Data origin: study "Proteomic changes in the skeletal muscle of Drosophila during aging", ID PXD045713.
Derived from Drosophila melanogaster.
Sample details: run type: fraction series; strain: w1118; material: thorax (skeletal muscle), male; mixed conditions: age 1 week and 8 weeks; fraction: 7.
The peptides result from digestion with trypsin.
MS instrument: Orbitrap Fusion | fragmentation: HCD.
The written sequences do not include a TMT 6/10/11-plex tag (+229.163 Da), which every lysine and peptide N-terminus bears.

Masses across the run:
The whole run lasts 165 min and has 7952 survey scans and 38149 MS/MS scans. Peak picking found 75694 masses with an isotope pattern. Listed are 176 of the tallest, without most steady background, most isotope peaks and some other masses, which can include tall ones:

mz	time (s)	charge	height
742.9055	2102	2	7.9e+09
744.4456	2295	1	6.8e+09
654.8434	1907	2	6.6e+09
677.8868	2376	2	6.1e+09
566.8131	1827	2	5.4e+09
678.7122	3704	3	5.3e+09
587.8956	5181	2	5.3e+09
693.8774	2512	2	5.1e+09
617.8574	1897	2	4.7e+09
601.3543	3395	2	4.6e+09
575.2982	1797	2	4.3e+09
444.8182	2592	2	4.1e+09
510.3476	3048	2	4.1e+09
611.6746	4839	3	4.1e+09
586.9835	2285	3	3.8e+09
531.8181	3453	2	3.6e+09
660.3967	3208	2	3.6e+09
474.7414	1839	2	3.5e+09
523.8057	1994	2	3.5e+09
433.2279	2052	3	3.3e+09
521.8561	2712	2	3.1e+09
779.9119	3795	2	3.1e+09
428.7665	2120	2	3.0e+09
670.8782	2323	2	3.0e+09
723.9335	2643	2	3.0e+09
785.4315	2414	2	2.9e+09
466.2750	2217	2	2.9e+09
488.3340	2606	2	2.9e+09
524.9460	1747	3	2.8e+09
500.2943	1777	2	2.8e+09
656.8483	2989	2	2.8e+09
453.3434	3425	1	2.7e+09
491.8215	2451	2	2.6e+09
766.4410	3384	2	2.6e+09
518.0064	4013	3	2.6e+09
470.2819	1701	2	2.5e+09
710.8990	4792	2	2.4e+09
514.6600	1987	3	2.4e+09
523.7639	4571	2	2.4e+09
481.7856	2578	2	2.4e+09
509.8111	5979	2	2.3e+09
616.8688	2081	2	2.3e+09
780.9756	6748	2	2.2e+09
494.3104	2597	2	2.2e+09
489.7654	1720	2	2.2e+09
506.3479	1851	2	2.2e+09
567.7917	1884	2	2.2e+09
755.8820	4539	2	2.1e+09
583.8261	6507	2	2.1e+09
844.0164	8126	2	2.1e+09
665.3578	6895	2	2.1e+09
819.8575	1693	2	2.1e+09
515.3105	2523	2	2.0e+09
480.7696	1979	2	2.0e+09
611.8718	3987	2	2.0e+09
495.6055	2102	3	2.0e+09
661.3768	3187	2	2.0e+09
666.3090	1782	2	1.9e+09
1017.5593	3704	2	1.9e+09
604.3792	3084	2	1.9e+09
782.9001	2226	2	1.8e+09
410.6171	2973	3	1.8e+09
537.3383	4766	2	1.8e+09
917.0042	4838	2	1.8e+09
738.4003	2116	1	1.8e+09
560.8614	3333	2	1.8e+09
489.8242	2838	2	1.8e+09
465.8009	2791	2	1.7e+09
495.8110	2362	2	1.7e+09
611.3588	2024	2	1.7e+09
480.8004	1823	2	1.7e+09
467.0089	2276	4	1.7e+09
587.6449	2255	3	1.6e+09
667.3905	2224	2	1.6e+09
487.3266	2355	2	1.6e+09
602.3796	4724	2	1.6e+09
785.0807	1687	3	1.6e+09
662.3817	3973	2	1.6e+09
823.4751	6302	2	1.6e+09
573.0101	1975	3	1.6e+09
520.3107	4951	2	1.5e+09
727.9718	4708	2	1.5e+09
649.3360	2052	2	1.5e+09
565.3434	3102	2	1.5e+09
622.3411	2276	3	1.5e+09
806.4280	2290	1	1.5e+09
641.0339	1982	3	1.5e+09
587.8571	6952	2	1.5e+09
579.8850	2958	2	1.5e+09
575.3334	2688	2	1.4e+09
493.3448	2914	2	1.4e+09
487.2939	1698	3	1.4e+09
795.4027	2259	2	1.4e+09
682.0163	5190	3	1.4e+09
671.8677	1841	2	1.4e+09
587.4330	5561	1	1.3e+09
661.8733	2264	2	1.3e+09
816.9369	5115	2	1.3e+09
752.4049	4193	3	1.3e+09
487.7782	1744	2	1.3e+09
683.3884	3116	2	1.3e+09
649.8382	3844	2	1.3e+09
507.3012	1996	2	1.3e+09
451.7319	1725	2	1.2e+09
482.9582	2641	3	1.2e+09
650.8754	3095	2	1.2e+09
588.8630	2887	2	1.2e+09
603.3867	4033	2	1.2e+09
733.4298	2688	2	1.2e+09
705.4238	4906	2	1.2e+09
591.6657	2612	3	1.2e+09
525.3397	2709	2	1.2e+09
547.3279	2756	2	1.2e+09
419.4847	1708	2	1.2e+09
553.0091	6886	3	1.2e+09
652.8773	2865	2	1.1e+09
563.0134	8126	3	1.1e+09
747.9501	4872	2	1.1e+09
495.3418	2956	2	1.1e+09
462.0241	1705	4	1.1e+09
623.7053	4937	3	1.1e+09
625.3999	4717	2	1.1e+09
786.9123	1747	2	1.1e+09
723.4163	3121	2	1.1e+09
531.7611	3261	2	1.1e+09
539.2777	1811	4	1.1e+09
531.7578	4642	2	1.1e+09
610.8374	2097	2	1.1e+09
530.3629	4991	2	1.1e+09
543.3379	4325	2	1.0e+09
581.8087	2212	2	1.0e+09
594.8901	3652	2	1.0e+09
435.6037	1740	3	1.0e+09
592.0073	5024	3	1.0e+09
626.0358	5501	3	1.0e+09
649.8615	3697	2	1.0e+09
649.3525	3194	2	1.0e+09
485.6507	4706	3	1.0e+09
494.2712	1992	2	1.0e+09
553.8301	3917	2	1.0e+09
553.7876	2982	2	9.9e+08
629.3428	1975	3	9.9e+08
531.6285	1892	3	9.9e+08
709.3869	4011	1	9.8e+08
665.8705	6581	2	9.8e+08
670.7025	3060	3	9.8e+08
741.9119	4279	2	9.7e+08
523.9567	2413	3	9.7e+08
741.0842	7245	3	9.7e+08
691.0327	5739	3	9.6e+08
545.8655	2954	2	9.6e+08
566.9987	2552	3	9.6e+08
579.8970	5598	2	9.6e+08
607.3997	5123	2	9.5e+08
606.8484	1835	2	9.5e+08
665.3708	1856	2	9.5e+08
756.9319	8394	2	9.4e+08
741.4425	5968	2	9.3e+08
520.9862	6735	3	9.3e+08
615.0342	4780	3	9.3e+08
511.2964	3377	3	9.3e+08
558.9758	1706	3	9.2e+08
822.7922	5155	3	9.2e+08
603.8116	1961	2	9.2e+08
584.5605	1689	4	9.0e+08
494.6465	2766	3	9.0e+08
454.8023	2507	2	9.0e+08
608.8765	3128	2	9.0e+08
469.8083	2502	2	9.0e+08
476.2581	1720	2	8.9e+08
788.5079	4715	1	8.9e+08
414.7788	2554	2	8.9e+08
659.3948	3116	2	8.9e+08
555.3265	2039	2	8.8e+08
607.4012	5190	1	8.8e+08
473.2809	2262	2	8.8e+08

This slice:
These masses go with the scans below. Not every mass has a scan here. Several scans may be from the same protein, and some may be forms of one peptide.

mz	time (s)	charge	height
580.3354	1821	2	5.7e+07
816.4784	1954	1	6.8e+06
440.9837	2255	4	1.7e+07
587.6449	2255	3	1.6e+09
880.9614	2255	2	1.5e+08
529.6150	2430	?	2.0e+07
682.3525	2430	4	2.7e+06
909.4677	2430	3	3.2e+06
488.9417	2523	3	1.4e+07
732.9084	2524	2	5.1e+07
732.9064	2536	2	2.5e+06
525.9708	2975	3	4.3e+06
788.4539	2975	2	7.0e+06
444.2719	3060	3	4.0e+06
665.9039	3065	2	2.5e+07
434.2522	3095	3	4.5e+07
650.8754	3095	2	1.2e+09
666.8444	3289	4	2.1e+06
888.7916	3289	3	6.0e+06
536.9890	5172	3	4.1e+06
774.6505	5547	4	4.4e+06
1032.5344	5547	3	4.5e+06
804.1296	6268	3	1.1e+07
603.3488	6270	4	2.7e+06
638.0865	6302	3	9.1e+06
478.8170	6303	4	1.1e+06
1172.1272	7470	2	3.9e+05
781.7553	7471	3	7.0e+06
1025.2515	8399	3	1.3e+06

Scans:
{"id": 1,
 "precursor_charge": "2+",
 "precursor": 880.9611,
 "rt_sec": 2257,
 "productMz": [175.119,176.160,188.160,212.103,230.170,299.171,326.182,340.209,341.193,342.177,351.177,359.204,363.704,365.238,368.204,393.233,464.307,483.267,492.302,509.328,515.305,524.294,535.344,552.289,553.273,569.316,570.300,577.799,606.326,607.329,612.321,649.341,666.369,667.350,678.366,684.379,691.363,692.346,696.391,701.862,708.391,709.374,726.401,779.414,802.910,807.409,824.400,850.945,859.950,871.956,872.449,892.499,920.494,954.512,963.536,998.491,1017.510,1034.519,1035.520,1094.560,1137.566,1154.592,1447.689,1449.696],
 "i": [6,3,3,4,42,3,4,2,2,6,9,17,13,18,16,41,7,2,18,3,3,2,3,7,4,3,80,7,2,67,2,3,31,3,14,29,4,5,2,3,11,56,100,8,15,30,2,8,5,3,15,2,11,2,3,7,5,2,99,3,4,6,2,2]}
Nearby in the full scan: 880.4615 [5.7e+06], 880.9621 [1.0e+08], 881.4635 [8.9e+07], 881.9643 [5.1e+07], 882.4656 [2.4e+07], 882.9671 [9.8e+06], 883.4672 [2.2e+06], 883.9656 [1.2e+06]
First choice: YVDAELDPNRPSR - 99%
Peak identities:
| m/z | ion |
|---|---|
| 175.119 | y1 |
| 212.103 | int(PN) |
| 230.170 | intact tag |
| 341.193 | y3-18 |
| 342.177 | y3-17 |
| 359.204 | y3 |
| 363.704 | y6^2+ |
| 365.238 | a1 |
| 368.204 | int(PNR) |
| 393.233 | b1 |
| 464.307 | a2 |
| 492.302 | b2 |
| 515.305 | y4 |
| 552.289 | int(PNRPS) |
| 577.799 | y10^2+ |
| 607.329 | b3 |
| 612.321 | y5-17 |
| 678.366 | b4 |
| 701.862 | b10^2+ |
| 708.391 | y6-18 |
| 709.374 | y6-17 |
| 726.401 | y6 |
| 779.414 | a5 |
| 807.409 | b5 |
| 824.400 | y7-17 |
| 871.956 | parent-18^2+ |
| 872.449 | parent-17^2+ |
| 892.499 | a6 |
| 920.494 | b6 |
| 954.512 | y8 |
| 1017.510 | b7-18 |
| 1035.520 | b7 |
| 1137.566 | y10-17 |
| 1154.592 | y10 |

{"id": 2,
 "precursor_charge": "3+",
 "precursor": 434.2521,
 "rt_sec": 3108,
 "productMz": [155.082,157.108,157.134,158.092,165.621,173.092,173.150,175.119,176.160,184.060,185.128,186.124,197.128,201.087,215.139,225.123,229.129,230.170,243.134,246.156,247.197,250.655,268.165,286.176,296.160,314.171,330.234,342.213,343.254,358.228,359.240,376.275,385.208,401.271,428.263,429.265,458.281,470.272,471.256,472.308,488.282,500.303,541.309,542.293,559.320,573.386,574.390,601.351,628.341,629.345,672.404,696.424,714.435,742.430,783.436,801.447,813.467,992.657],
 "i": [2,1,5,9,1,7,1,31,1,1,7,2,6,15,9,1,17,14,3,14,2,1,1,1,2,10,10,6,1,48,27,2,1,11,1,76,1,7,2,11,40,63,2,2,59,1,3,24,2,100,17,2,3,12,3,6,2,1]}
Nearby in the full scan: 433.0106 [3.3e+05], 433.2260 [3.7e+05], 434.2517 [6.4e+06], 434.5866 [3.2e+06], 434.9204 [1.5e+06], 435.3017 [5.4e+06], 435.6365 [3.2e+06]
First choice: QAAELAEIAR - 99%
Peak identities:
| m/z | ion |
|---|---|
| 157.108 | y1-18 |
| 157.134 | int(LA-28) |
| 158.092 | y1-17 |
| 173.092 | int(AE-28) |
| 175.119 | y1 |
| 185.128 | int(LA) |
| 201.087 | int(AE) |
| 215.139 | int(EL-28) |
| 225.123 | int(EL-18) |
| 229.129 | y2-17 |
| 230.170 | intact tag |
| 243.134 | int(EL) |
| 246.156 | y2 |
| 296.160 | int(AEL-18) |
| 314.171 | int(AEL) |
| 330.234 | a1 |
| 342.213 | y3-17 |
| 358.228 | b1 |
| 359.240 | y3 |
| 385.208 | int(AAEL) |
| 401.271 | a2 |
| 429.265 | b2 |
| 470.272 | y4-18 |
| 471.256 | y4-17 |
| 472.308 | a3 |
| 488.282 | y4 |
| 500.303 | b3 |
| 541.309 | y5-18 |
| 542.293 | y5-17 |
| 559.320 | y5 |
| 601.351 | a4 |
| 629.345 | b4 |
| 672.404 | y6 |
| 714.435 | a5 |
| 742.430 | b5 |
| 783.436 | y7-18 |
| 801.447 | y7 |
| 813.467 | b6 |

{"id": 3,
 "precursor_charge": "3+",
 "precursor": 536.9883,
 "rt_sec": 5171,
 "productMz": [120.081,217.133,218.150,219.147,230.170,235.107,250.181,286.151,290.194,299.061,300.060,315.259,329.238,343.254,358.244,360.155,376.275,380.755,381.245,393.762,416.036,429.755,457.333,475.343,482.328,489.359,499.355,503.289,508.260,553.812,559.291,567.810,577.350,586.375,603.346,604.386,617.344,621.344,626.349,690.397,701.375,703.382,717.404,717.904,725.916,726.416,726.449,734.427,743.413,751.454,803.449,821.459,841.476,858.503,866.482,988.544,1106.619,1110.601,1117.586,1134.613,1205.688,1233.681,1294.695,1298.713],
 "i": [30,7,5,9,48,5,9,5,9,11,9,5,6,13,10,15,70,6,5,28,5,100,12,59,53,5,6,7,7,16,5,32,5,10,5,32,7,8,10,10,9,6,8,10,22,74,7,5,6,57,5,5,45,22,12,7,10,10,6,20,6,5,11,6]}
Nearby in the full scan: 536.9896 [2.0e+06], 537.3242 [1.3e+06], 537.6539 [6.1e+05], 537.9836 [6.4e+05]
First choice: LRPFDFEVK - 99%
Peak identities:
| m/z | ion |
|---|---|
| 120.081 | immonium F |
| 230.170 | intact tag |
| 250.181 | b2^2+ |
| 290.194 | b3-17^2+ |
| 315.259 | a1 |
| 343.254 | b1 |
| 360.155 | int(PFD) |
| 376.275 | y1 |
| 429.755 | b5^2+ |
| 457.333 | y2-18 |
| 475.343 | y2 |
| 482.328 | b2-17 |
| 499.355 | b2 |
| 503.289 | b6^2+ |
| 559.291 | b7-17^2+ |
| 567.810 | b7^2+ |
| 586.375 | y3-18 |
| 604.386 | y3 |
| 617.344 | b8^2+ |
| 726.449 | b4-17 |
| 734.427 | y4-17 |
| 751.454 | y4 |
| 841.476 | b5-17 |
| 858.503 | b5 |
| 866.482 | y5 |
| 988.544 | b6-17 |
| 1106.619 | a7 |
| 1110.601 | y7 |
| 1117.586 | b7-17 |
| 1134.613 | b7 |
| 1205.688 | a8 |
| 1233.681 | b8 |

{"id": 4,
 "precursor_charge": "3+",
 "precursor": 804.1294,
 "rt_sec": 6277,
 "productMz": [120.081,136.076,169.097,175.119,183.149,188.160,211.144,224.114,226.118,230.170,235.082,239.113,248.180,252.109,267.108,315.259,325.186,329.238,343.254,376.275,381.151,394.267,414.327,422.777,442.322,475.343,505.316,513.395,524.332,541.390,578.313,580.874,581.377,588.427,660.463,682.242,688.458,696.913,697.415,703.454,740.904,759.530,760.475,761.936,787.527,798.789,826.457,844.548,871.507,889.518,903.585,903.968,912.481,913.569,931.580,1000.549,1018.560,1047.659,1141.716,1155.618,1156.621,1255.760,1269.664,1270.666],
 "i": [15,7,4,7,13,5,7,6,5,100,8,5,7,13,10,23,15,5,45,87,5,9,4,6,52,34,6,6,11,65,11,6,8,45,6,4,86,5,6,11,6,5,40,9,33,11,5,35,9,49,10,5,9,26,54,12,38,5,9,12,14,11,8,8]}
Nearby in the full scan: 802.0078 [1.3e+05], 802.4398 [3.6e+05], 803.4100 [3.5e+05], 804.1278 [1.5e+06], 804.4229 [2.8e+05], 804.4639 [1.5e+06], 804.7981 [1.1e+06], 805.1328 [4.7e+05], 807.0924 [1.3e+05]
First choice: IVVFVGSPINHEEGDLVK - 99%
Peak identities:
| m/z | ion |
|---|---|
| 120.081 | immonium F |
| 183.149 | int(PI-28) |
| 211.144 | int(PI) |
| 224.114 | int(NH-28) |
| 230.170 | intact tag |
| 239.113 | int(HE-28) |
| 252.109 | int(NH) |
| 267.108 | int(HE) |
| 315.259 | a1 |
| 325.186 | int(PIN) |
| 343.254 | b1 |
| 376.275 | y1 |
| 381.151 | int(NHE) |
| 414.327 | a2 |
| 442.322 | b2 |
| 475.343 | y2 |
| 513.395 | a3 |
| 541.390 | b3 |
| 578.313 | y8^2+ |
| 588.427 | y3 |
| 660.463 | a4 |
| 688.458 | b4 |
| 696.913 | b11^2+ |
| 697.415 | b11^2+ isotope |
| 703.454 | y4 |
| 759.530 | a5 |
| 760.475 | y5 |
| 787.527 | b5 |
| 844.548 | b6 |
| 871.507 | y6-18 |
| 889.518 | y6 |
| 903.585 | a7 |
| 913.569 | b7-18 |
| 931.580 | b7 |
| 1000.549 | y7-18 |
| 1018.560 | y7 |
| 1141.716 | b9 |
| 1155.618 | y8 |
| 1156.621 | y8 isotope |
| 1255.760 | b10 |
| 1269.664 | y9 |
| 1270.666 | y9 isotope |

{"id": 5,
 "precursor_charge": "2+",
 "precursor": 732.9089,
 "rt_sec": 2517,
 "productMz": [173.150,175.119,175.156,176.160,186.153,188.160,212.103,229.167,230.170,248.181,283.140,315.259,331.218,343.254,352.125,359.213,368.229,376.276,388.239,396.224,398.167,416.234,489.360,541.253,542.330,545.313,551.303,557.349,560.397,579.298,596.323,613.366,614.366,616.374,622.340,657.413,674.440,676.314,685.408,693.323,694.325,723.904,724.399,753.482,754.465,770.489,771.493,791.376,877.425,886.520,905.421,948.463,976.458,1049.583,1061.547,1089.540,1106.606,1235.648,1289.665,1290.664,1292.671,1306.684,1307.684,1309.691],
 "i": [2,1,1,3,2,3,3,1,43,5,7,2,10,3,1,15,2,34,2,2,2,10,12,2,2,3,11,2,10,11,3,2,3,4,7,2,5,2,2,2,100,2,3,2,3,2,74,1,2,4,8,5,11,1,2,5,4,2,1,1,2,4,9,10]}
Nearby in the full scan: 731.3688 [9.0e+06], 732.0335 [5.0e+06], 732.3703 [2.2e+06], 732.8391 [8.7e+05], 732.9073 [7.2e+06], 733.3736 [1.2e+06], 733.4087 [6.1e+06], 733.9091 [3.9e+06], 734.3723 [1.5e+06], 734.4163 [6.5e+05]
First choice: EGYDPNAIK - 99%
Peak identities:
| m/z | ion |
|---|---|
| 212.103 | int(PN) |
| 230.170 | intact tag |
| 283.140 | int(PNA) |
| 331.218 | a1 |
| 359.213 | b1 |
| 376.276 | y1 |
| 388.239 | a2 |
| 396.224 | int(PNAI) |
| 398.167 | int(DPNA) |
| 416.234 | b2 |
| 489.360 | y2 |
| 551.303 | a3 |
| 560.397 | y3 |
| 579.298 | b3 |
| 657.413 | y4-17 |
| 674.440 | y4 |
| 676.314 | b4-18 |
| 694.325 | b4 |
| 723.904 | parent-18^2+ |
| 724.399 | parent-17^2+ |
| 754.465 | y5-17 |
| 771.493 | y5 |
| 791.376 | b5 |
| 877.425 | a6 |
| 886.520 | y6 |
| 905.421 | b6 |
| 948.463 | a7 |
| 976.458 | b7 |
| 1049.583 | y7 |
| 1061.547 | a8 |
| 1089.540 | b8 |
| 1106.606 | y8 |

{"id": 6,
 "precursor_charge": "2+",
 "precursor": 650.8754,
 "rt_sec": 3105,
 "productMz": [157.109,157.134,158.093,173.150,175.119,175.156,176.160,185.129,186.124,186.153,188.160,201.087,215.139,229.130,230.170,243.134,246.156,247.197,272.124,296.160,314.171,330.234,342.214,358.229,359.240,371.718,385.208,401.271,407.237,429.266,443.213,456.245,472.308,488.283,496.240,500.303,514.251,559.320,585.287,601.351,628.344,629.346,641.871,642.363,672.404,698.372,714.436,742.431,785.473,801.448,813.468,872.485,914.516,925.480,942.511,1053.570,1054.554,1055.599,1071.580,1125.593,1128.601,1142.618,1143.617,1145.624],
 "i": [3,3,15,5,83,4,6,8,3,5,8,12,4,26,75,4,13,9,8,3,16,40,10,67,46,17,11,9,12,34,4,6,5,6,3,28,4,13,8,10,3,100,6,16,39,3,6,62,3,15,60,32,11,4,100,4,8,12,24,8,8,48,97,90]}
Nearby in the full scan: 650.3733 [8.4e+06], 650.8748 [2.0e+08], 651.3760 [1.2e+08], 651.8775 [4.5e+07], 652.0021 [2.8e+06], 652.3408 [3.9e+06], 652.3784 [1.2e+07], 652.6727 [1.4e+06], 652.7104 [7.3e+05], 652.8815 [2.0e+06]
The same neutral mass as scan 2, at another charge and at about the same time. Shared peaks include scan 2's b6, y1, y2, y3, y4, y5, y6 and y7.
First choice: QAAELAEIAR - 99%
Peak identities:
| m/z | ion |
|---|---|
| 157.109 | y1-18 |
| 157.134 | int(LA-28) |
| 158.093 | y1-17 |
| 175.119 | y1 |
| 185.129 | int(LA) |
| 201.087 | int(AE) |
| 215.139 | int(EL-28) |
| 229.130 | y2-17 |
| 230.170 | intact tag |
| 243.134 | int(EL) |
| 246.156 | y2 |
| 272.124 | int(AAE) |
| 296.160 | int(AEL-18) |
| 314.171 | int(AEL) |
| 330.234 | a1 |
| 342.214 | y3-17 |
| 358.229 | b1 |
| 359.240 | y3 |
| 385.208 | int(AAEL) |
| 401.271 | a2 |
| 429.266 | b2 |
| 443.213 | int(ELAE) |
| 472.308 | a3 |
| 488.283 | y4 |
| 500.303 | b3 |
| 559.320 | y5 |
| 601.351 | a4 |
| 629.346 | b4 |
| 641.871 | parent-18^2+ |
| 642.363 | parent-17^2+ |
| 672.404 | y6 |
| 714.436 | a5 |
| 742.431 | b5 |
| 785.473 | a6 |
| 801.448 | y7 |
| 813.468 | b6 |
| 872.485 | y8 |
| 914.516 | a7 |
| 925.480 | b7-17 |
| 942.511 | b7 |
| 1055.599 | b8 |

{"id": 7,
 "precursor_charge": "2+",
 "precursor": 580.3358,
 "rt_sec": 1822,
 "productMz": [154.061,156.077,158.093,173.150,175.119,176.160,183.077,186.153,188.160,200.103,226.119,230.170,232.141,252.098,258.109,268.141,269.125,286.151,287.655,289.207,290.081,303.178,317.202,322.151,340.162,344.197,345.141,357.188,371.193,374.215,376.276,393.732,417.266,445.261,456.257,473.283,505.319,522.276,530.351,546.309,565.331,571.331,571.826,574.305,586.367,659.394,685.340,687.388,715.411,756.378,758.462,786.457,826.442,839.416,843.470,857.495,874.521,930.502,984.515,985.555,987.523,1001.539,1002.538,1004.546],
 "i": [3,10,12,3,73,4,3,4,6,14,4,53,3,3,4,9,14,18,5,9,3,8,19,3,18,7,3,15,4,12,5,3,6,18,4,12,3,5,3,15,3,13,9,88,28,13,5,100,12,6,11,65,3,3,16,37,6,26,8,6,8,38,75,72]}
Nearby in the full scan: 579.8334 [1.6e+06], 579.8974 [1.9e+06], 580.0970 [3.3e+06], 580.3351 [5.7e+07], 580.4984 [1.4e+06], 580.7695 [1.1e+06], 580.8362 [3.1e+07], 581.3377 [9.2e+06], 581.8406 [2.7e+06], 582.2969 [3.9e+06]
First choice: SQELVAQR - 99%
Peak identities:
| m/z | ion |
|---|---|
| 158.093 | y1-17 |
| 175.119 | y1 |
| 200.103 | int(AQ) |
| 230.170 | intact tag |
| 258.109 | int(QE) |
| 286.151 | y2-17 |
| 289.207 | a1 |
| 303.178 | y2 |
| 317.202 | b1 |
| 357.188 | y3-17 |
| 371.193 | int(QEL) |
| 374.215 | y3 |
| 417.266 | a2 |
| 445.261 | b2 |
| 456.257 | y4-17 |
| 473.283 | y4 |
| 546.309 | a3 |
| 571.331 | parent-18^2+ |
| 571.826 | parent-17^2+ |
| 574.305 | b3 |
| 586.367 | y5 |
| 659.394 | a4 |
| 687.388 | b4 |
| 715.411 | y6 |
| 758.462 | a5 |
| 786.457 | b5 |
| 826.442 | y7-17 |
| 843.470 | y7 |
| 857.495 | b6 |
| 985.555 | b7 |

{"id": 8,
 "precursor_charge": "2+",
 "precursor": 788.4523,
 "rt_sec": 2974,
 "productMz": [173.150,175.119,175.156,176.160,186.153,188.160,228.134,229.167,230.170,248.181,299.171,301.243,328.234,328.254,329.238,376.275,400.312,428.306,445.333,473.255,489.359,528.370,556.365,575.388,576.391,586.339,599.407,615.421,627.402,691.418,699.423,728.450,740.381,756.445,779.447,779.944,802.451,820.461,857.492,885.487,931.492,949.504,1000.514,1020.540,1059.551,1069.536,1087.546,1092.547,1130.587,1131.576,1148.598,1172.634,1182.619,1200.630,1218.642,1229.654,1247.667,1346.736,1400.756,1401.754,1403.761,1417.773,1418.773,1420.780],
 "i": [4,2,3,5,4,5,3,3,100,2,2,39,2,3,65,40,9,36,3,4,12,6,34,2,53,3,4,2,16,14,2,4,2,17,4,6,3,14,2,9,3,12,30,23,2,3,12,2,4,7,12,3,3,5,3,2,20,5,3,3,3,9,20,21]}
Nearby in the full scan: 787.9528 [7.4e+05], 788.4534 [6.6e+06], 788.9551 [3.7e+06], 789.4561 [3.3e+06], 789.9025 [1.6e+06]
First choice: VVQAEEDSLK - 99%
Peak identities:
| m/z | ion |
|---|---|
| 228.134 | int(VQ) |
| 230.170 | intact tag |
| 299.171 | int(VQA) |
| 301.243 | a1 |
| 329.238 | b1 |
| 376.275 | y1 |
| 400.312 | a2 |
| 428.306 | b2 |
| 489.359 | y2 |
| 528.370 | a3 |
| 556.365 | b3 |
| 576.391 | y3 |
| 599.407 | a4 |
| 627.402 | b4 |
| 691.418 | y4 |
| 728.450 | a5 |
| 756.445 | b5 |
| 779.447 | parent-18^2+ |
| 779.944 | parent-17^2+ |
| 802.451 | y5-18 |
| 820.461 | y5 |
| 857.492 | a6 |
| 885.487 | b6 |
| 931.492 | y6-18 |
| 949.504 | y6 |
| 1000.514 | b7 |
| 1020.540 | y7 |
| 1059.551 | a8 |
| 1069.536 | b8-18 |
| 1087.546 | b8 |
| 1130.587 | y8-18 |
| 1131.576 | y8-17 |
| 1148.598 | y8 |
| 1172.634 | a9 |
| 1182.619 | b9-18 |
| 1200.630 | b9 |
| 1229.654 | y9-18 |
| 1247.667 | y9 |

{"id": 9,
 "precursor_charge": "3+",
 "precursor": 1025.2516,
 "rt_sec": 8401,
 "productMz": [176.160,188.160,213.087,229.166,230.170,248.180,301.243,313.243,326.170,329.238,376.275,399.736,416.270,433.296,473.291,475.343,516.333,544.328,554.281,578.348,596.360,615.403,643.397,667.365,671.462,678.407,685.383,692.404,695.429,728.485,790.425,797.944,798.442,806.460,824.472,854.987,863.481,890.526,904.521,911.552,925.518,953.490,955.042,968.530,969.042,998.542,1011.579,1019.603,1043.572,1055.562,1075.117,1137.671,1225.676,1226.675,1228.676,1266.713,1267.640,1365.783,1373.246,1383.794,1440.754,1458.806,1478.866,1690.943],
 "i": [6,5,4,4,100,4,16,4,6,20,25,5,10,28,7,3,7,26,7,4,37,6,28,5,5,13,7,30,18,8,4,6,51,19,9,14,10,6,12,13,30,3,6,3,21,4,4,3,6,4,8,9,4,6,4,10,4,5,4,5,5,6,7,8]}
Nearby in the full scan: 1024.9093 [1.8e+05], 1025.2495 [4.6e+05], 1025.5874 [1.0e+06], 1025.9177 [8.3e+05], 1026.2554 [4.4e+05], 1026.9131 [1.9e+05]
First choice: VSGAVYGYKPDLVELVTEVYGK - 99%
Peak identities:
| m/z | ion |
|---|---|
| 213.087 | int(PD) |
| 230.170 | intact tag |
| 301.243 | a1 |
| 326.170 | int(PDL) |
| 329.238 | b1 |
| 376.275 | y1 |
| 416.270 | b2 |
| 433.296 | y2 |
| 473.291 | b3 |
| 516.333 | a4 |
| 544.328 | b4 |
| 554.281 | int(PDLVE) |
| 578.348 | y3-18 |
| 596.360 | y3 |
| 615.403 | a5 |
| 643.397 | b5 |
| 667.365 | int(PDLVEL) |
| 678.407 | y4-17 |
| 692.404 | b9^2+ |
| 695.429 | y4 |
| 798.442 | b11^2+ |
| 806.460 | b6 |
| 824.472 | y5 |
| 854.987 | b12^2+ |
| 863.481 | b7 |
| 904.521 | b13^2+ |
| 925.518 | y6 |
| 969.042 | b14^2+ |
| 1075.117 | b16^2+ |
| 1137.671 | y8 |
| 1266.713 | y9 |
| 1365.783 | y10 |
| 1373.246 | y21^2+ |
| 1383.794 | b9 |
| 1478.866 | y11 |
| 1690.943 | y13 |

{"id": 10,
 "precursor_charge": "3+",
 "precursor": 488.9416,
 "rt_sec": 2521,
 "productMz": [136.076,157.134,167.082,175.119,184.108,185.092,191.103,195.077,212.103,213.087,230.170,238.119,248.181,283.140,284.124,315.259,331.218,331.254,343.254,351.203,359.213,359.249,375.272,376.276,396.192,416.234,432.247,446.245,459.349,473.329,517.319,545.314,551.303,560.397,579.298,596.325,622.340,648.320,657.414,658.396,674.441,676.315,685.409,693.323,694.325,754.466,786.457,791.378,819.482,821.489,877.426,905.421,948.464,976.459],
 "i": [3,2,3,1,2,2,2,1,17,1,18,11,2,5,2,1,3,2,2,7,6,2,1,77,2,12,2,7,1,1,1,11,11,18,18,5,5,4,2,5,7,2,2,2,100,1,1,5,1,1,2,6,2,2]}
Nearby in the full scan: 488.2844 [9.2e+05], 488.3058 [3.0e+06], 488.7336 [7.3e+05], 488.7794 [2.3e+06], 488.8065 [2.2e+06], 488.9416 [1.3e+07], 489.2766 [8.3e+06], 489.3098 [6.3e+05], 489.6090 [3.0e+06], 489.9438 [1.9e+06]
Same neutral mass as scan 5, at another charge and at about the same time. Recurring here: that scan's b3, b4, b5, b6, b7, y1, y3 and y4.
First choice: EGYDPNAIK - 99%
Peak identities:
| m/z | ion |
|---|---|
| 136.076 | immonium Y |
| 184.108 | int(PN-28) |
| 185.092 | int(DP-28) |
| 212.103 | int(PN) |
| 213.087 | int(DP) |
| 230.170 | intact tag |
| 283.140 | int(PNA) |
| 331.218 | a1 |
| 359.213 | b1 |
| 359.249 | y1-17 |
| 376.276 | y1 |
| 416.234 | b2 |
| 551.303 | a3 |
| 560.397 | y3 |
| 579.298 | b3 |
| 657.414 | y4-17 |
| 674.441 | y4 |
| 676.315 | b4-18 |
| 694.325 | b4 |
| 754.466 | y5-17 |
| 791.378 | b5 |
| 877.426 | a6 |
| 905.421 | b6 |
| 948.464 | a7 |
| 976.459 | b7 |

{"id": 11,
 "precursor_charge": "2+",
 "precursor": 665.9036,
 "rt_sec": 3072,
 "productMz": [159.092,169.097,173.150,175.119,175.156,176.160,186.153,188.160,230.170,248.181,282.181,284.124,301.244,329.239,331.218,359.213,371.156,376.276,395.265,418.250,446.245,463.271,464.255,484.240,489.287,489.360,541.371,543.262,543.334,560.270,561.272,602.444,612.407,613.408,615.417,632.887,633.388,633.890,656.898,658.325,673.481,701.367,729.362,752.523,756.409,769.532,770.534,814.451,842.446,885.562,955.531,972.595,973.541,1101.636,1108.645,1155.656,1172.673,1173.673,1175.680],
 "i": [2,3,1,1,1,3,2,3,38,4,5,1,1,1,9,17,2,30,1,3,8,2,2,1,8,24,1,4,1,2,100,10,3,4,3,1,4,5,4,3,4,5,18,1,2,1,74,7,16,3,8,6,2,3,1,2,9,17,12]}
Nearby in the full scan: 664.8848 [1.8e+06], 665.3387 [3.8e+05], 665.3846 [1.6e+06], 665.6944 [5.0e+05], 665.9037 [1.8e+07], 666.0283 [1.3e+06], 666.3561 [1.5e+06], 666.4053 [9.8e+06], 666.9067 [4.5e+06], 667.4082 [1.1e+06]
First choice: ESDPAILK - 99%
Peak identities:
| m/z | ion |
|---|---|
| 169.097 | int(PA) |
| 230.170 | intact tag |
| 282.181 | int(PAI) |
| 284.124 | int(DPA) |
| 331.218 | a1 |
| 359.213 | b1 |
| 371.156 | int(SDPA) |
| 376.276 | y1 |
| 395.265 | int(PAIL) |
| 418.250 | a2 |
| 446.245 | b2 |
| 489.360 | y2 |
| 543.262 | b3-18 |
| 561.272 | b3 |
| 602.444 | y3 |
| 656.898 | parent-18^2+ |
| 658.325 | b4 |
| 673.481 | y4 |
| 701.367 | a5 |
| 729.362 | b5 |
| 770.534 | y5 |
| 814.451 | a6 |
| 842.446 | b6 |
| 885.562 | y6 |
| 955.531 | b7 |
| 972.595 | y7 |

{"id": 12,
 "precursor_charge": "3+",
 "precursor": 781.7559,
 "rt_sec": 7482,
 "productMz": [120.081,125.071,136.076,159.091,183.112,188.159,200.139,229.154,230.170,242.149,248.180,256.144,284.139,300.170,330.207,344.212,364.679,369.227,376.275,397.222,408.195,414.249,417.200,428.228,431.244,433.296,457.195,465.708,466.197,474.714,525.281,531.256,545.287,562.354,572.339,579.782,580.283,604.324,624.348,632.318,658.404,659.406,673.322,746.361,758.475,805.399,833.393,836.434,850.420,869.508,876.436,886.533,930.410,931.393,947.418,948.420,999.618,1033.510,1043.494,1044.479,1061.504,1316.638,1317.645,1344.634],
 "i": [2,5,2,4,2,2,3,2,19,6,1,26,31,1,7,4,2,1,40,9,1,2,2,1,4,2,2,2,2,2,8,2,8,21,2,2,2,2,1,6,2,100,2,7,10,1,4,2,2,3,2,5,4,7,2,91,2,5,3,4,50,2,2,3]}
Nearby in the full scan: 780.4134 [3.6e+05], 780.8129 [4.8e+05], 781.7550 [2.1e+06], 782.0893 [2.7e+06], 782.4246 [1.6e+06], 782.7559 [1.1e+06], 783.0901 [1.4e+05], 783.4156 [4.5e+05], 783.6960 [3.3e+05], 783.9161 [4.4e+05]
First choice: NSNSNSDLPWLQVPWK - 99%
Peak identities:
| m/z | ion |
|---|---|
| 159.091 | immonium W |
| 230.170 | intact tag |
| 242.149 | int(LQ) |
| 256.144 | int(PW-28) |
| 284.139 | int(PW) |
| 300.170 | int(WL) |
| 330.207 | y3^2+ |
| 344.212 | b1 |
| 376.275 | y1 |
| 397.222 | int(LPW) |
| 428.228 | int(WLQ) |
| 431.244 | b2 |
| 525.281 | int(PWLQ) |
| 545.287 | b3 |
| 562.354 | y2 |
| 604.324 | a4 |
| 624.348 | int(PWLQV) |
| 632.318 | b4 |
| 659.406 | y3 |
| 746.361 | b5 |
| 758.475 | y4 |
| 805.399 | a6 |
| 833.393 | b6 |
| 869.508 | y5-17 |
| 886.533 | y5 |
| 930.410 | b7-18 |
| 931.393 | b7-17 |
| 948.420 | b7 |
| 999.618 | y6 |
| 1033.510 | a8 |
| 1043.494 | b8-18 |
| 1044.479 | b8-17 |
| 1061.504 | b8 |
| 1316.638 | a10 |
| 1317.645 | a10 isotope |
| 1344.634 | b10 |

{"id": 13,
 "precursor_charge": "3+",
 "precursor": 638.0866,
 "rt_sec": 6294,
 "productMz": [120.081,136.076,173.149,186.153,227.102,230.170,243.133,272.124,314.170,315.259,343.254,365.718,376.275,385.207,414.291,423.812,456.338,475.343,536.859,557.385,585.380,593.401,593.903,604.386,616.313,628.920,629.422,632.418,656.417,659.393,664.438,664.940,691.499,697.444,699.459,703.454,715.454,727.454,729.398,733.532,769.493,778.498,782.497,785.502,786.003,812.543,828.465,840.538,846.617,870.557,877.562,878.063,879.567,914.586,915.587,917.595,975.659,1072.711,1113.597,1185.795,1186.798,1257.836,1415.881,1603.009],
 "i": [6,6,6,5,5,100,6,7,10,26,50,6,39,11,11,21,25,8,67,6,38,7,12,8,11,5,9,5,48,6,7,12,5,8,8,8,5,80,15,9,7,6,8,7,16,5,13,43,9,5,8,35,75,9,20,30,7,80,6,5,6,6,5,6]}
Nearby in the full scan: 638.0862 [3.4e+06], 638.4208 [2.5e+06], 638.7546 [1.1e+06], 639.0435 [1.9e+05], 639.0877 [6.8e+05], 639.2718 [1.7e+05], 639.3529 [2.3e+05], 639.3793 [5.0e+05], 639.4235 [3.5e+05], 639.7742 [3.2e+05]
First choice: LLEAAIPELKK - 99%
Peak identities:
| m/z | ion |
|---|---|
| 227.102 | int(PE) |
| 230.170 | intact tag |
| 243.133 | int(LE) |
| 272.124 | int(EAA) |
| 314.170 | int(LEA) |
| 315.259 | a1 |
| 343.254 | b1 |
| 376.275 | y1 |
| 385.207 | int(LEAA) |
| 423.812 | y3^2+ |
| 456.338 | b2 |
| 536.859 | y5^2+ |
| 557.385 | a3 |
| 585.380 | b3 |
| 593.401 | y6^2+ |
| 628.920 | y7^2+ |
| 656.417 | b4 |
| 664.438 | y8^2+ |
| 697.444 | int(PELK) |
| 699.459 | a5 |
| 727.454 | b5 |
| 733.532 | y2 |
| 785.502 | y10^2+ |
| 812.543 | a6 |
| 840.538 | b6 |
| 846.617 | y3 |
| 975.659 | y4 |
| 1072.711 | y5 |
| 1185.795 | y6 |
| 1186.798 | y6 isotope |

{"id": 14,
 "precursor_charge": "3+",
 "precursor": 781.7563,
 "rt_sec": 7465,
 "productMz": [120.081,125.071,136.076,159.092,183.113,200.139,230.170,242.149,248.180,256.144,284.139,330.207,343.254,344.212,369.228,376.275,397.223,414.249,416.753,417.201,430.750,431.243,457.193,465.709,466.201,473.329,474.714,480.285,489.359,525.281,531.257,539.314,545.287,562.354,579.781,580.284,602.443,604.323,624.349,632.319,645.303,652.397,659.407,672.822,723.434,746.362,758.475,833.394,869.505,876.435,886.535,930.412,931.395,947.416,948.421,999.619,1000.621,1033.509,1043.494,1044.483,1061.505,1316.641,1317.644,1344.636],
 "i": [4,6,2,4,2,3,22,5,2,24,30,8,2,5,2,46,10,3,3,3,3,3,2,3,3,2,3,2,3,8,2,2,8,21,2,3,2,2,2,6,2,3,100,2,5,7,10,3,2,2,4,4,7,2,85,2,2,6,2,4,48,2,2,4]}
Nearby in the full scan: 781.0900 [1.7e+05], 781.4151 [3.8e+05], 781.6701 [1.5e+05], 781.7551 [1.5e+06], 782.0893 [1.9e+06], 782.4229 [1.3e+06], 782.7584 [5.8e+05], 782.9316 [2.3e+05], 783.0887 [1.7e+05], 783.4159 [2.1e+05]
Same precursor as scan 12 and at about the same time. The peaks in common include that scan's b10, y1, y2, y3, y3^2+, y4, y5 and y6.
First choice: NSNSNSDLPWLQVPWK - 99%
Peak identities:
| m/z | ion |
|---|---|
| 159.092 | immonium W |
| 230.170 | intact tag |
| 242.149 | int(LQ) |
| 256.144 | int(PW-28) |
| 284.139 | int(PW) |
| 330.207 | y3^2+ |
| 344.212 | b1 |
| 376.275 | y1 |
| 397.223 | int(LPW) |
| 431.243 | b2 |
| 525.281 | int(PWLQ) |
| 545.287 | b3 |
| 562.354 | y2 |
| 604.323 | a4 |
| 624.349 | int(PWLQV) |
| 632.319 | b4 |
| 659.407 | y3 |
| 746.362 | b5 |
| 758.475 | y4 |
| 833.394 | b6 |
| 869.505 | y5-17 |
| 886.535 | y5 |
| 930.412 | b7-18 |
| 931.395 | b7-17 |
| 948.421 | b7 |
| 999.619 | y6 |
| 1000.621 | y6 isotope |
| 1033.509 | a8 |
| 1043.494 | b8-18 |
| 1044.483 | b8-17 |
| 1061.505 | b8 |
| 1316.641 | a10 |
| 1317.644 | a10 isotope |
| 1344.636 | b10 |

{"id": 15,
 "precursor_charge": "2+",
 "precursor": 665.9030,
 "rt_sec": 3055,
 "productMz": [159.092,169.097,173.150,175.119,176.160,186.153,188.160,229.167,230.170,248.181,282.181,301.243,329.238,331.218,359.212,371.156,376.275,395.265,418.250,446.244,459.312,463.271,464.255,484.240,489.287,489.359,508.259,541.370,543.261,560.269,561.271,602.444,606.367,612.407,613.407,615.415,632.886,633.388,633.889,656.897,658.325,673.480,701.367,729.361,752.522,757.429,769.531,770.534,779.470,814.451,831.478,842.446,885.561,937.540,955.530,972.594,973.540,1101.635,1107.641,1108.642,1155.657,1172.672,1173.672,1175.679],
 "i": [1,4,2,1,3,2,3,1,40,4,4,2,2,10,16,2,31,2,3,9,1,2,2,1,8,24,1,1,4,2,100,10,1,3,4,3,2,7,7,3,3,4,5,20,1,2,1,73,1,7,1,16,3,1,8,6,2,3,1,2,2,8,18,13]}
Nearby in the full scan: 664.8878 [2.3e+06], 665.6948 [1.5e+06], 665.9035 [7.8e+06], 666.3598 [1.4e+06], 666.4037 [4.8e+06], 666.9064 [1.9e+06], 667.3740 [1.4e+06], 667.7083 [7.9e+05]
Same precursor as scan 11 and at about the same time. The peaks in common include that scan's b7, y1, y2, y3, y4, y5, y6 and y7.
First choice: ESDPAILK - 99%
Peak identities:
| m/z | ion |
|---|---|
| 169.097 | int(PA) |
| 230.170 | intact tag |
| 282.181 | int(PAI) |
| 331.218 | a1 |
| 359.212 | b1 |
| 371.156 | int(SDPA) |
| 376.275 | y1 |
| 395.265 | int(PAIL) |
| 418.250 | a2 |
| 446.244 | b2 |
| 489.359 | y2 |
| 543.261 | b3-18 |
| 561.271 | b3 |
| 602.444 | y3 |
| 656.897 | parent-18^2+ |
| 658.325 | b4 |
| 673.480 | y4 |
| 701.367 | a5 |
| 729.361 | b5 |
| 770.534 | y5 |
| 814.451 | a6 |
| 842.446 | b6 |
| 885.561 | y6 |
| 955.530 | b7 |
| 972.594 | y7 |

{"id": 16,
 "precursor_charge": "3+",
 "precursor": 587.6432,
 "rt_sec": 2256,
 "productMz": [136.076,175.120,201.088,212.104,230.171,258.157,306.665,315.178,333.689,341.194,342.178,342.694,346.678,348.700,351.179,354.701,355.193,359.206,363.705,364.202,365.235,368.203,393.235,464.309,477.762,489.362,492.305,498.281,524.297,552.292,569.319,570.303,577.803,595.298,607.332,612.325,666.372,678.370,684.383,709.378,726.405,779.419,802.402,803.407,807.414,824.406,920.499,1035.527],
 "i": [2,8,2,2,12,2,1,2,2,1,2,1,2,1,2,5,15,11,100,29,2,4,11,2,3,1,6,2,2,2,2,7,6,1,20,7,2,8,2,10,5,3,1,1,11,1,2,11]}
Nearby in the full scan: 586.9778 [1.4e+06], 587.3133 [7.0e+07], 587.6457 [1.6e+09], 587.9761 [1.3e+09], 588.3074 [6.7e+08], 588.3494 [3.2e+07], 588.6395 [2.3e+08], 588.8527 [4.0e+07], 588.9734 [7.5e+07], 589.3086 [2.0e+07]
Same neutral mass as scan 1, at another charge and at about the same time. Recurring here: scan 1's b5, b6, b7, y1, y3, y6, y6^2+ and y10^2+.
First choice: YVDAELDPNRPSR - 99%
Peak identities:
| m/z | ion |
|---|---|
| 136.076 | immonium Y |
| 175.120 | y1 |
| 201.088 | int(AE) |
| 212.104 | int(PN) |
| 230.171 | intact tag |
| 258.157 | y4^2+ |
| 306.665 | y5-17^2+ |
| 315.178 | y5^2+ |
| 341.194 | y3-18 |
| 342.178 | y3-17 |
| 354.701 | y6-18^2+ |
| 355.193 | y6-17^2+ |
| 359.206 | y3 |
| 363.705 | y6^2+ |
| 368.203 | int(PNR) |
| 393.235 | b1 |
| 464.309 | a2 |
| 477.762 | y8^2+ |
| 492.305 | b2 |
| 498.281 | y4-17 |
| 552.292 | int(PNRPS) |
| 577.803 | y10^2+ |
| 607.332 | b3 |
| 612.325 | y5-17 |
| 678.370 | b4 |
| 709.378 | y6-17 |
| 726.405 | y6 |
| 779.419 | a5 |
| 807.414 | b5 |
| 824.406 | y7-17 |
| 920.499 | b6 |
| 1035.527 | b7 |

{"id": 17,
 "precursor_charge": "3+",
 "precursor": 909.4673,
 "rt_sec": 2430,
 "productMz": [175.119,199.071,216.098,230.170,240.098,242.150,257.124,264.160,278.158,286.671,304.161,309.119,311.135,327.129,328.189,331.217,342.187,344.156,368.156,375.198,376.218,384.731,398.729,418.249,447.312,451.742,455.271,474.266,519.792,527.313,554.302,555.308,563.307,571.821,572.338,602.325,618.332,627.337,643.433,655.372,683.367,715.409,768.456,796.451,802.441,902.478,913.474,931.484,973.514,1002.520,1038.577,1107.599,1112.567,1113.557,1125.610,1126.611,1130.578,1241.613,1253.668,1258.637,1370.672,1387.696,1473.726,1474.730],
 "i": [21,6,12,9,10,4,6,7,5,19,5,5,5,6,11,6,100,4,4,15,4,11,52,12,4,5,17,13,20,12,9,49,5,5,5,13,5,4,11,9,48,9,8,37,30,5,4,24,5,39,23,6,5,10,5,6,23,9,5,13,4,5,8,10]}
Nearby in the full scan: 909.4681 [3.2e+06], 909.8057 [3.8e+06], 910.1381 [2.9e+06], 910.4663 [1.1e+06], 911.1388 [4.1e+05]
First choice: TSHQLLESQSQQQAESLQVAER - 99%
Peak identities:
| m/z | ion |
|---|---|
| 175.119 | y1 |
| 216.098 | int(SQ) |
| 230.170 | intact tag |
| 242.150 | int(QL) |
| 257.124 | int(QQ) |
| 278.158 | b3^2+ |
| 304.161 | y2 |
| 331.217 | b1 |
| 342.187 | b4^2+ |
| 344.156 | int(QSQ) |
| 375.198 | y3 |
| 398.729 | b5^2+ |
| 418.249 | b2 |
| 455.271 | b6^2+ |
| 474.266 | y4 |
| 519.792 | b7^2+ |
| 527.313 | a3 |
| 554.302 | b8-18^2+ |
| 555.308 | b3 |
| 563.307 | b8^2+ |
| 602.325 | y5 |
| 618.332 | b9-18^2+ |
| 627.337 | b9^2+ |
| 655.372 | a4 |
| 683.367 | b4 |
| 715.409 | y6 |
| 768.456 | a5 |
| 796.451 | b5 |
| 802.441 | y7 |
| 913.474 | y8-18 |
| 931.484 | y8 |
| 1002.520 | y9 |
| 1038.577 | b7 |
| 1107.599 | b8-18 |
| 1112.567 | y10-18 |
| 1113.557 | y10-17 |
| 1125.610 | b8 |
| 1126.611 | b8 isotope |
| 1130.578 | y10 |
| 1241.613 | y11-17 |
| 1253.668 | b9 |
| 1258.637 | y11 |
| 1473.726 | y13 |
| 1474.730 | y13 isotope |

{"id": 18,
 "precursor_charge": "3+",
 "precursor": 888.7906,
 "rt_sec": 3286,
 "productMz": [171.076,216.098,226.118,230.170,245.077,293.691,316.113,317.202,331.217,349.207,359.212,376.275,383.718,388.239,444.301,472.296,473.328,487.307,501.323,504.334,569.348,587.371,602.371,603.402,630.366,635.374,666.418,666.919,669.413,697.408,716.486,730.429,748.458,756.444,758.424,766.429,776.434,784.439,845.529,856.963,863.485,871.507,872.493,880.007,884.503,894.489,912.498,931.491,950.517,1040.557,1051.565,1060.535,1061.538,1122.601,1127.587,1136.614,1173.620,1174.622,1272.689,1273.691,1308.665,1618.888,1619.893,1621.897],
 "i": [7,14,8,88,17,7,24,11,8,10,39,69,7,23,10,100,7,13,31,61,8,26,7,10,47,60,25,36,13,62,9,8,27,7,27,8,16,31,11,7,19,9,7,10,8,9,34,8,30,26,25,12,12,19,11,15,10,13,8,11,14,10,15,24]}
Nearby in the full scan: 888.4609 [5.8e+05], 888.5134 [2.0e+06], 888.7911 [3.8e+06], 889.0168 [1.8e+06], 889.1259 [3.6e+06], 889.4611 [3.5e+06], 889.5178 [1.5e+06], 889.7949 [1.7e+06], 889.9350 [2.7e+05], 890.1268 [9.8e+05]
First choice: ELPQSQQSTQGEATSDIMQK - 99%
Peak identities:
| m/z | ion |
|---|---|
| 216.098 | int(QS) |
| 226.118 | int(PQ) |
| 230.170 | intact tag |
| 331.217 | a1 |
| 359.212 | b1 |
| 376.275 | y1 |
| 444.301 | a2 |
| 472.296 | b2 |
| 487.307 | y2-17 |
| 504.334 | y2 |
| 569.348 | b3 |
| 635.374 | y3 |
| 669.413 | a4 |
| 697.408 | b4 |
| 748.458 | y4 |
| 756.444 | a5 |
| 766.429 | b5-18 |
| 784.439 | b5 |
| 863.485 | y5 |
| 884.503 | a6 |
| 894.489 | b6-18 |
| 912.498 | b6 |
| 950.517 | y6 |
| 1040.557 | b7 |
| 1051.565 | y7 |
| 1122.601 | y8 |
| 1127.587 | b8 |
| 1308.665 | y10 |

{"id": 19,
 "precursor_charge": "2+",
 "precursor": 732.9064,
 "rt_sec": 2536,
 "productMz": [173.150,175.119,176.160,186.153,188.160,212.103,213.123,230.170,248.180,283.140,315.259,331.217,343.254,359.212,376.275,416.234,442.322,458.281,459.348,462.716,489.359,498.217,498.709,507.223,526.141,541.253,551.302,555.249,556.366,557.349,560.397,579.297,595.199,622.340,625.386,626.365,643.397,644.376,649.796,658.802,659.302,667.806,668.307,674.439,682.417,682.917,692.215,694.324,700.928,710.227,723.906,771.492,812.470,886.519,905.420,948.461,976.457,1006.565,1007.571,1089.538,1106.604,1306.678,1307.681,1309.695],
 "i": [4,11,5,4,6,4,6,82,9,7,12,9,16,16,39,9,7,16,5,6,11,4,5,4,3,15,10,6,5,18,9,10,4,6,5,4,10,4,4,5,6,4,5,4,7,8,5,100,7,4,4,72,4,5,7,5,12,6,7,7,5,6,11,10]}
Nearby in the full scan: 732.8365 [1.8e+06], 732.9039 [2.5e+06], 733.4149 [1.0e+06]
The same neutral mass as scan 10, in a different charge state and at about the same time. The peaks in common include scan 10's b2, b3, b4, b6, b7, y1, y3 and y4.
First choice: EGYDPNAIK - 99%
Peak identities:
| m/z | ion |
|---|---|
| 212.103 | int(PN) |
| 230.170 | intact tag |
| 283.140 | int(PNA) |
| 331.217 | a1 |
| 359.212 | b1 |
| 376.275 | y1 |
| 416.234 | b2 |
| 489.359 | y2 |
| 551.302 | a3 |
| 560.397 | y3 |
| 579.297 | b3 |
| 674.439 | y4 |
| 694.324 | b4 |
| 723.906 | parent-18^2+ |
| 771.492 | y5 |
| 886.519 | y6 |
| 905.420 | b6 |
| 948.461 | a7 |
| 976.457 | b7 |
| 1089.538 | b8 |
| 1106.604 | y8 |

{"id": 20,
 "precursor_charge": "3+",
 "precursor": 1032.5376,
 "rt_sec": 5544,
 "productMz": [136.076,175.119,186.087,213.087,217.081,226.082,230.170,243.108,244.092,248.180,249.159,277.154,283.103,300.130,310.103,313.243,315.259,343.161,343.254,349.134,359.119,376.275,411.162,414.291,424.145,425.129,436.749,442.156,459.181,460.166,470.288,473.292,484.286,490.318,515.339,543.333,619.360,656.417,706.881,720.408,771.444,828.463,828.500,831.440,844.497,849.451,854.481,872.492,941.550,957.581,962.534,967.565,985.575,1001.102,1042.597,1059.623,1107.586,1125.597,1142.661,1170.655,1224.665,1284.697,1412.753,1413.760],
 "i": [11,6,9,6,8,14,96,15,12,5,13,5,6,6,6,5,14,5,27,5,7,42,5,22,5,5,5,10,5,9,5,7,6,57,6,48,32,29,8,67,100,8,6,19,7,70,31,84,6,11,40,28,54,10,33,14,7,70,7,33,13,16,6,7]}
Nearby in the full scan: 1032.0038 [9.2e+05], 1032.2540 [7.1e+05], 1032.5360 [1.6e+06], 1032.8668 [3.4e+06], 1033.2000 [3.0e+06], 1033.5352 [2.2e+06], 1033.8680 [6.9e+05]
First choice: IAELDTLGQNQTDDQVYIETENK - 90%
Peak identities:
| m/z | ion |
|---|---|
| 136.076 | immonium Y |
| 186.087 | int(GQ) |
| 217.081 | int(DT) |
| 230.170 | intact tag |
| 243.108 | int(QN) |
| 244.092 | int(DQ) |
| 249.159 | int(YI-28) |
| 277.154 | int(YI) |
| 300.130 | int(GQN) |
| 315.259 | a1 |
| 343.161 | int(DQV) |
| 343.254 | b1 |
| 359.119 | int(DDQ) |
| 376.275 | y1 |
| 414.291 | b2 |
| 459.181 | int(NQTD) |
| 460.166 | int(QTDD) |
| 473.292 | y2-17 |
| 490.318 | y2 |
| 515.339 | a3 |
| 543.333 | b3 |
| 619.360 | y3 |
| 656.417 | b4 |
| 720.408 | y4 |
| 771.444 | b5 |
| 831.440 | y5-18 |
| 844.497 | a6 |
| 849.451 | y5 |
| 854.481 | b6-18 |
| 872.492 | b6 |
| 957.581 | a7 |
| 962.534 | y6 |
| 967.565 | b7-18 |
| 985.575 | b7 |
| 1042.597 | b8 |
| 1107.586 | y7-18 |
| 1125.597 | y7 |
| 1142.661 | a9 |
| 1170.655 | b9 |
| 1224.665 | y8 |
| 1284.697 | b10 |
| 1412.753 | b11 |
| 1413.760 | b11 isotope |

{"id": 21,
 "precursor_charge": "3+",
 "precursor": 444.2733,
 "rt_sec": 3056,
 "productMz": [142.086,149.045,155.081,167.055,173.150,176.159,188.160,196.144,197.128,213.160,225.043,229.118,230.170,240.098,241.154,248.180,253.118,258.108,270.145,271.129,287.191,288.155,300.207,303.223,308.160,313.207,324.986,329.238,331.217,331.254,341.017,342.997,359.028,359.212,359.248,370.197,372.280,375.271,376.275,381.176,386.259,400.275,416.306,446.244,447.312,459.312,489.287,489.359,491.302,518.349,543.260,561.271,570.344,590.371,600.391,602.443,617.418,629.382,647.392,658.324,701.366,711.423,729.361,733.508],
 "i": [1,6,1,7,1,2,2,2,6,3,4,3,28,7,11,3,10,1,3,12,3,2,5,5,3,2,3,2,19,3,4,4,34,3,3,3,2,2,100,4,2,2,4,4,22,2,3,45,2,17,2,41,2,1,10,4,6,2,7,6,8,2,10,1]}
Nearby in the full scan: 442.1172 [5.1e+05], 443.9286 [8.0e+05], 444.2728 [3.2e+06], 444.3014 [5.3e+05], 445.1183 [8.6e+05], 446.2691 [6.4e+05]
Same neutral mass as scan 11, at another charge and at about the same time. Shared peaks include scan 11's b1, b2, b3, b4, b5, y1, y2 and y3.
First choice: ESDPAILK - 90%
Peak identities:
| m/z | ion |
|---|---|
| 230.170 | intact tag |
| 331.217 | a1 |
| 359.212 | b1 |
| 359.248 | y1-17 |
| 376.275 | y1 |
| 446.244 | b2 |
| 489.359 | y2 |
| 543.260 | b3-18 |
| 561.271 | b3 |
| 602.443 | y3 |
| 658.324 | b4 |
| 701.366 | a5 |
| 729.361 | b5 |

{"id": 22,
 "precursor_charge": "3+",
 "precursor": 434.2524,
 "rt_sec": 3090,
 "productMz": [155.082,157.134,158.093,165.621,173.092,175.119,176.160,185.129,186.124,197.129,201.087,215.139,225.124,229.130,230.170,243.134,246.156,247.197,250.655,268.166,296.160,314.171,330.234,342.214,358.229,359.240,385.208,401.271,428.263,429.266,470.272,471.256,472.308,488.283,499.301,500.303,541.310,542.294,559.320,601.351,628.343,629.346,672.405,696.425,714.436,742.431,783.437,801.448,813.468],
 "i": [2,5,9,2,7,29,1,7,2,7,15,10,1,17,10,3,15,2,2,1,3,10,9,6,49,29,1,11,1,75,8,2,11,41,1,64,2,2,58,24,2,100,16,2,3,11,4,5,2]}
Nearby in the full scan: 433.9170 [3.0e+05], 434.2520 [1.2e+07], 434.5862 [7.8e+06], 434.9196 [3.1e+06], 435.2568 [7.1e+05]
Same neutral mass as scan 6, at another charge and at about the same time. Shared peaks include scan 6's b6, y1, y2, y3, y4, y5, y6 and y7.
First choice: QAAELAEIAR - 99%
Peak identities:
| m/z | ion |
|---|---|
| 157.134 | int(LA-28) |
| 158.093 | y1-17 |
| 173.092 | int(AE-28) |
| 175.119 | y1 |
| 185.129 | int(LA) |
| 201.087 | int(AE) |
| 215.139 | int(EL-28) |
| 225.124 | int(EL-18) |
| 229.130 | y2-17 |
| 230.170 | intact tag |
| 243.134 | int(EL) |
| 246.156 | y2 |
| 296.160 | int(AEL-18) |
| 314.171 | int(AEL) |
| 330.234 | a1 |
| 342.214 | y3-17 |
| 358.229 | b1 |
| 359.240 | y3 |
| 385.208 | int(AAEL) |
| 401.271 | a2 |
| 429.266 | b2 |
| 470.272 | y4-18 |
| 471.256 | y4-17 |
| 472.308 | a3 |
| 488.283 | y4 |
| 500.303 | b3 |
| 541.310 | y5-18 |
| 542.294 | y5-17 |
| 559.320 | y5 |
| 601.351 | a4 |
| 629.346 | b4 |
| 672.405 | y6 |
| 714.436 | a5 |
| 742.431 | b5 |
| 783.437 | y7-18 |
| 801.448 | y7 |
| 813.468 | b6 |

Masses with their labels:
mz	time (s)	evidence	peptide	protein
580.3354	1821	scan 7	SQELVAQR	lva
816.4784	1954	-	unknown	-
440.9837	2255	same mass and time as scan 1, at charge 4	YVDAELDPNRPSR	CG45076
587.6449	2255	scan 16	YVDAELDPNRPSR	CG45076
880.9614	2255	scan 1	YVDAELDPNRPSR	CG45076
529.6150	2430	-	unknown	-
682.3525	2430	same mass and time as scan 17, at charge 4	TSHQLLESQSQQQAESLQVAER	lva
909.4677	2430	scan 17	TSHQLLESQSQQQAESLQVAER	lva
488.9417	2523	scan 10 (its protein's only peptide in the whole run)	EGYDPNAIK	Fatp1 (rests on one peptide)
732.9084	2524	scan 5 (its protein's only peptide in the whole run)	EGYDPNAIK	Fatp1 (rests on one peptide)
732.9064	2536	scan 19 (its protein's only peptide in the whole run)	EGYDPNAIK	Fatp1 (rests on one peptide)
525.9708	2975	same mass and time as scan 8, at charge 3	VVQAEEDSLK	lva
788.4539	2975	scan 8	VVQAEEDSLK	lva
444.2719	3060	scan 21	ESDPAILK	AsnRS-m
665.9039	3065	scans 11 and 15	ESDPAILK	AsnRS-m
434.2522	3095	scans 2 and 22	QAAELAEIAR	CG45076
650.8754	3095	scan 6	QAAELAEIAR	CG45076
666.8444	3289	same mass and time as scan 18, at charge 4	ELPQSQQSTQGEATSDIMQK	lva
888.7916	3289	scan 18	ELPQSQQSTQGEATSDIMQK	lva
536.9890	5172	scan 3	LRPFDFEVK	Sply
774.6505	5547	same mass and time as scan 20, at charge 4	IAELDTLGQNQTDDQVYIETENK	lva
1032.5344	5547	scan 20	IAELDTLGQNQTDDQVYIETENK	lva
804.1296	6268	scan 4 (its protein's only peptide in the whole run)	IVVFVGSPINHEEGDLVK	Rpn10 (rests on one peptide)
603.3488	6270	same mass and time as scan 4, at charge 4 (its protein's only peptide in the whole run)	IVVFVGSPINHEEGDLVK	Rpn10 (rests on one peptide)
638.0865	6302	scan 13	LLEAAIPELKK	Mdh2
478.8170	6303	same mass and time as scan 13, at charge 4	LLEAAIPELKK	Mdh2
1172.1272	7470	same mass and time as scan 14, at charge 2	NSNSNSDLPWLQVPWK	AsnRS-m
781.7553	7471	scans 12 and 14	NSNSNSDLPWLQVPWK	AsnRS-m
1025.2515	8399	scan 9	VSGAVYGYKPDLVELVTEVYGK	Sply

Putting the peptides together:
- Scans 1, 2, 6, 16 and 22: 2 peptides of Uncharacterized protein CG45076 (CG45076, C0HK92). These scans cover residues 278-290 and 540-549 of its 619 residues.
- Scans 3 and 9: 2 peptides of Sphingosine-1-phosphate lyase (Sply, Q9V7Y2). These scans cover residues 133-154 and 323-331 of its 545 residues.
- Scans 7, 8, 17, 18 and 20: 5 peptides of Protein lava lamp (lva, Q8MSS1). These scans cover residues 284-293, 1333-1354, 1596-1603, 1684-1706 and 2493-2512 of its 2779 residues.
- Scans 11, 12, 14, 15 and 21: 2 peptides of asparagine--tRNA ligase (AsnRS-m, Q7JZR5). These scans cover residues 292-307 and 395-402 of its 460 residues.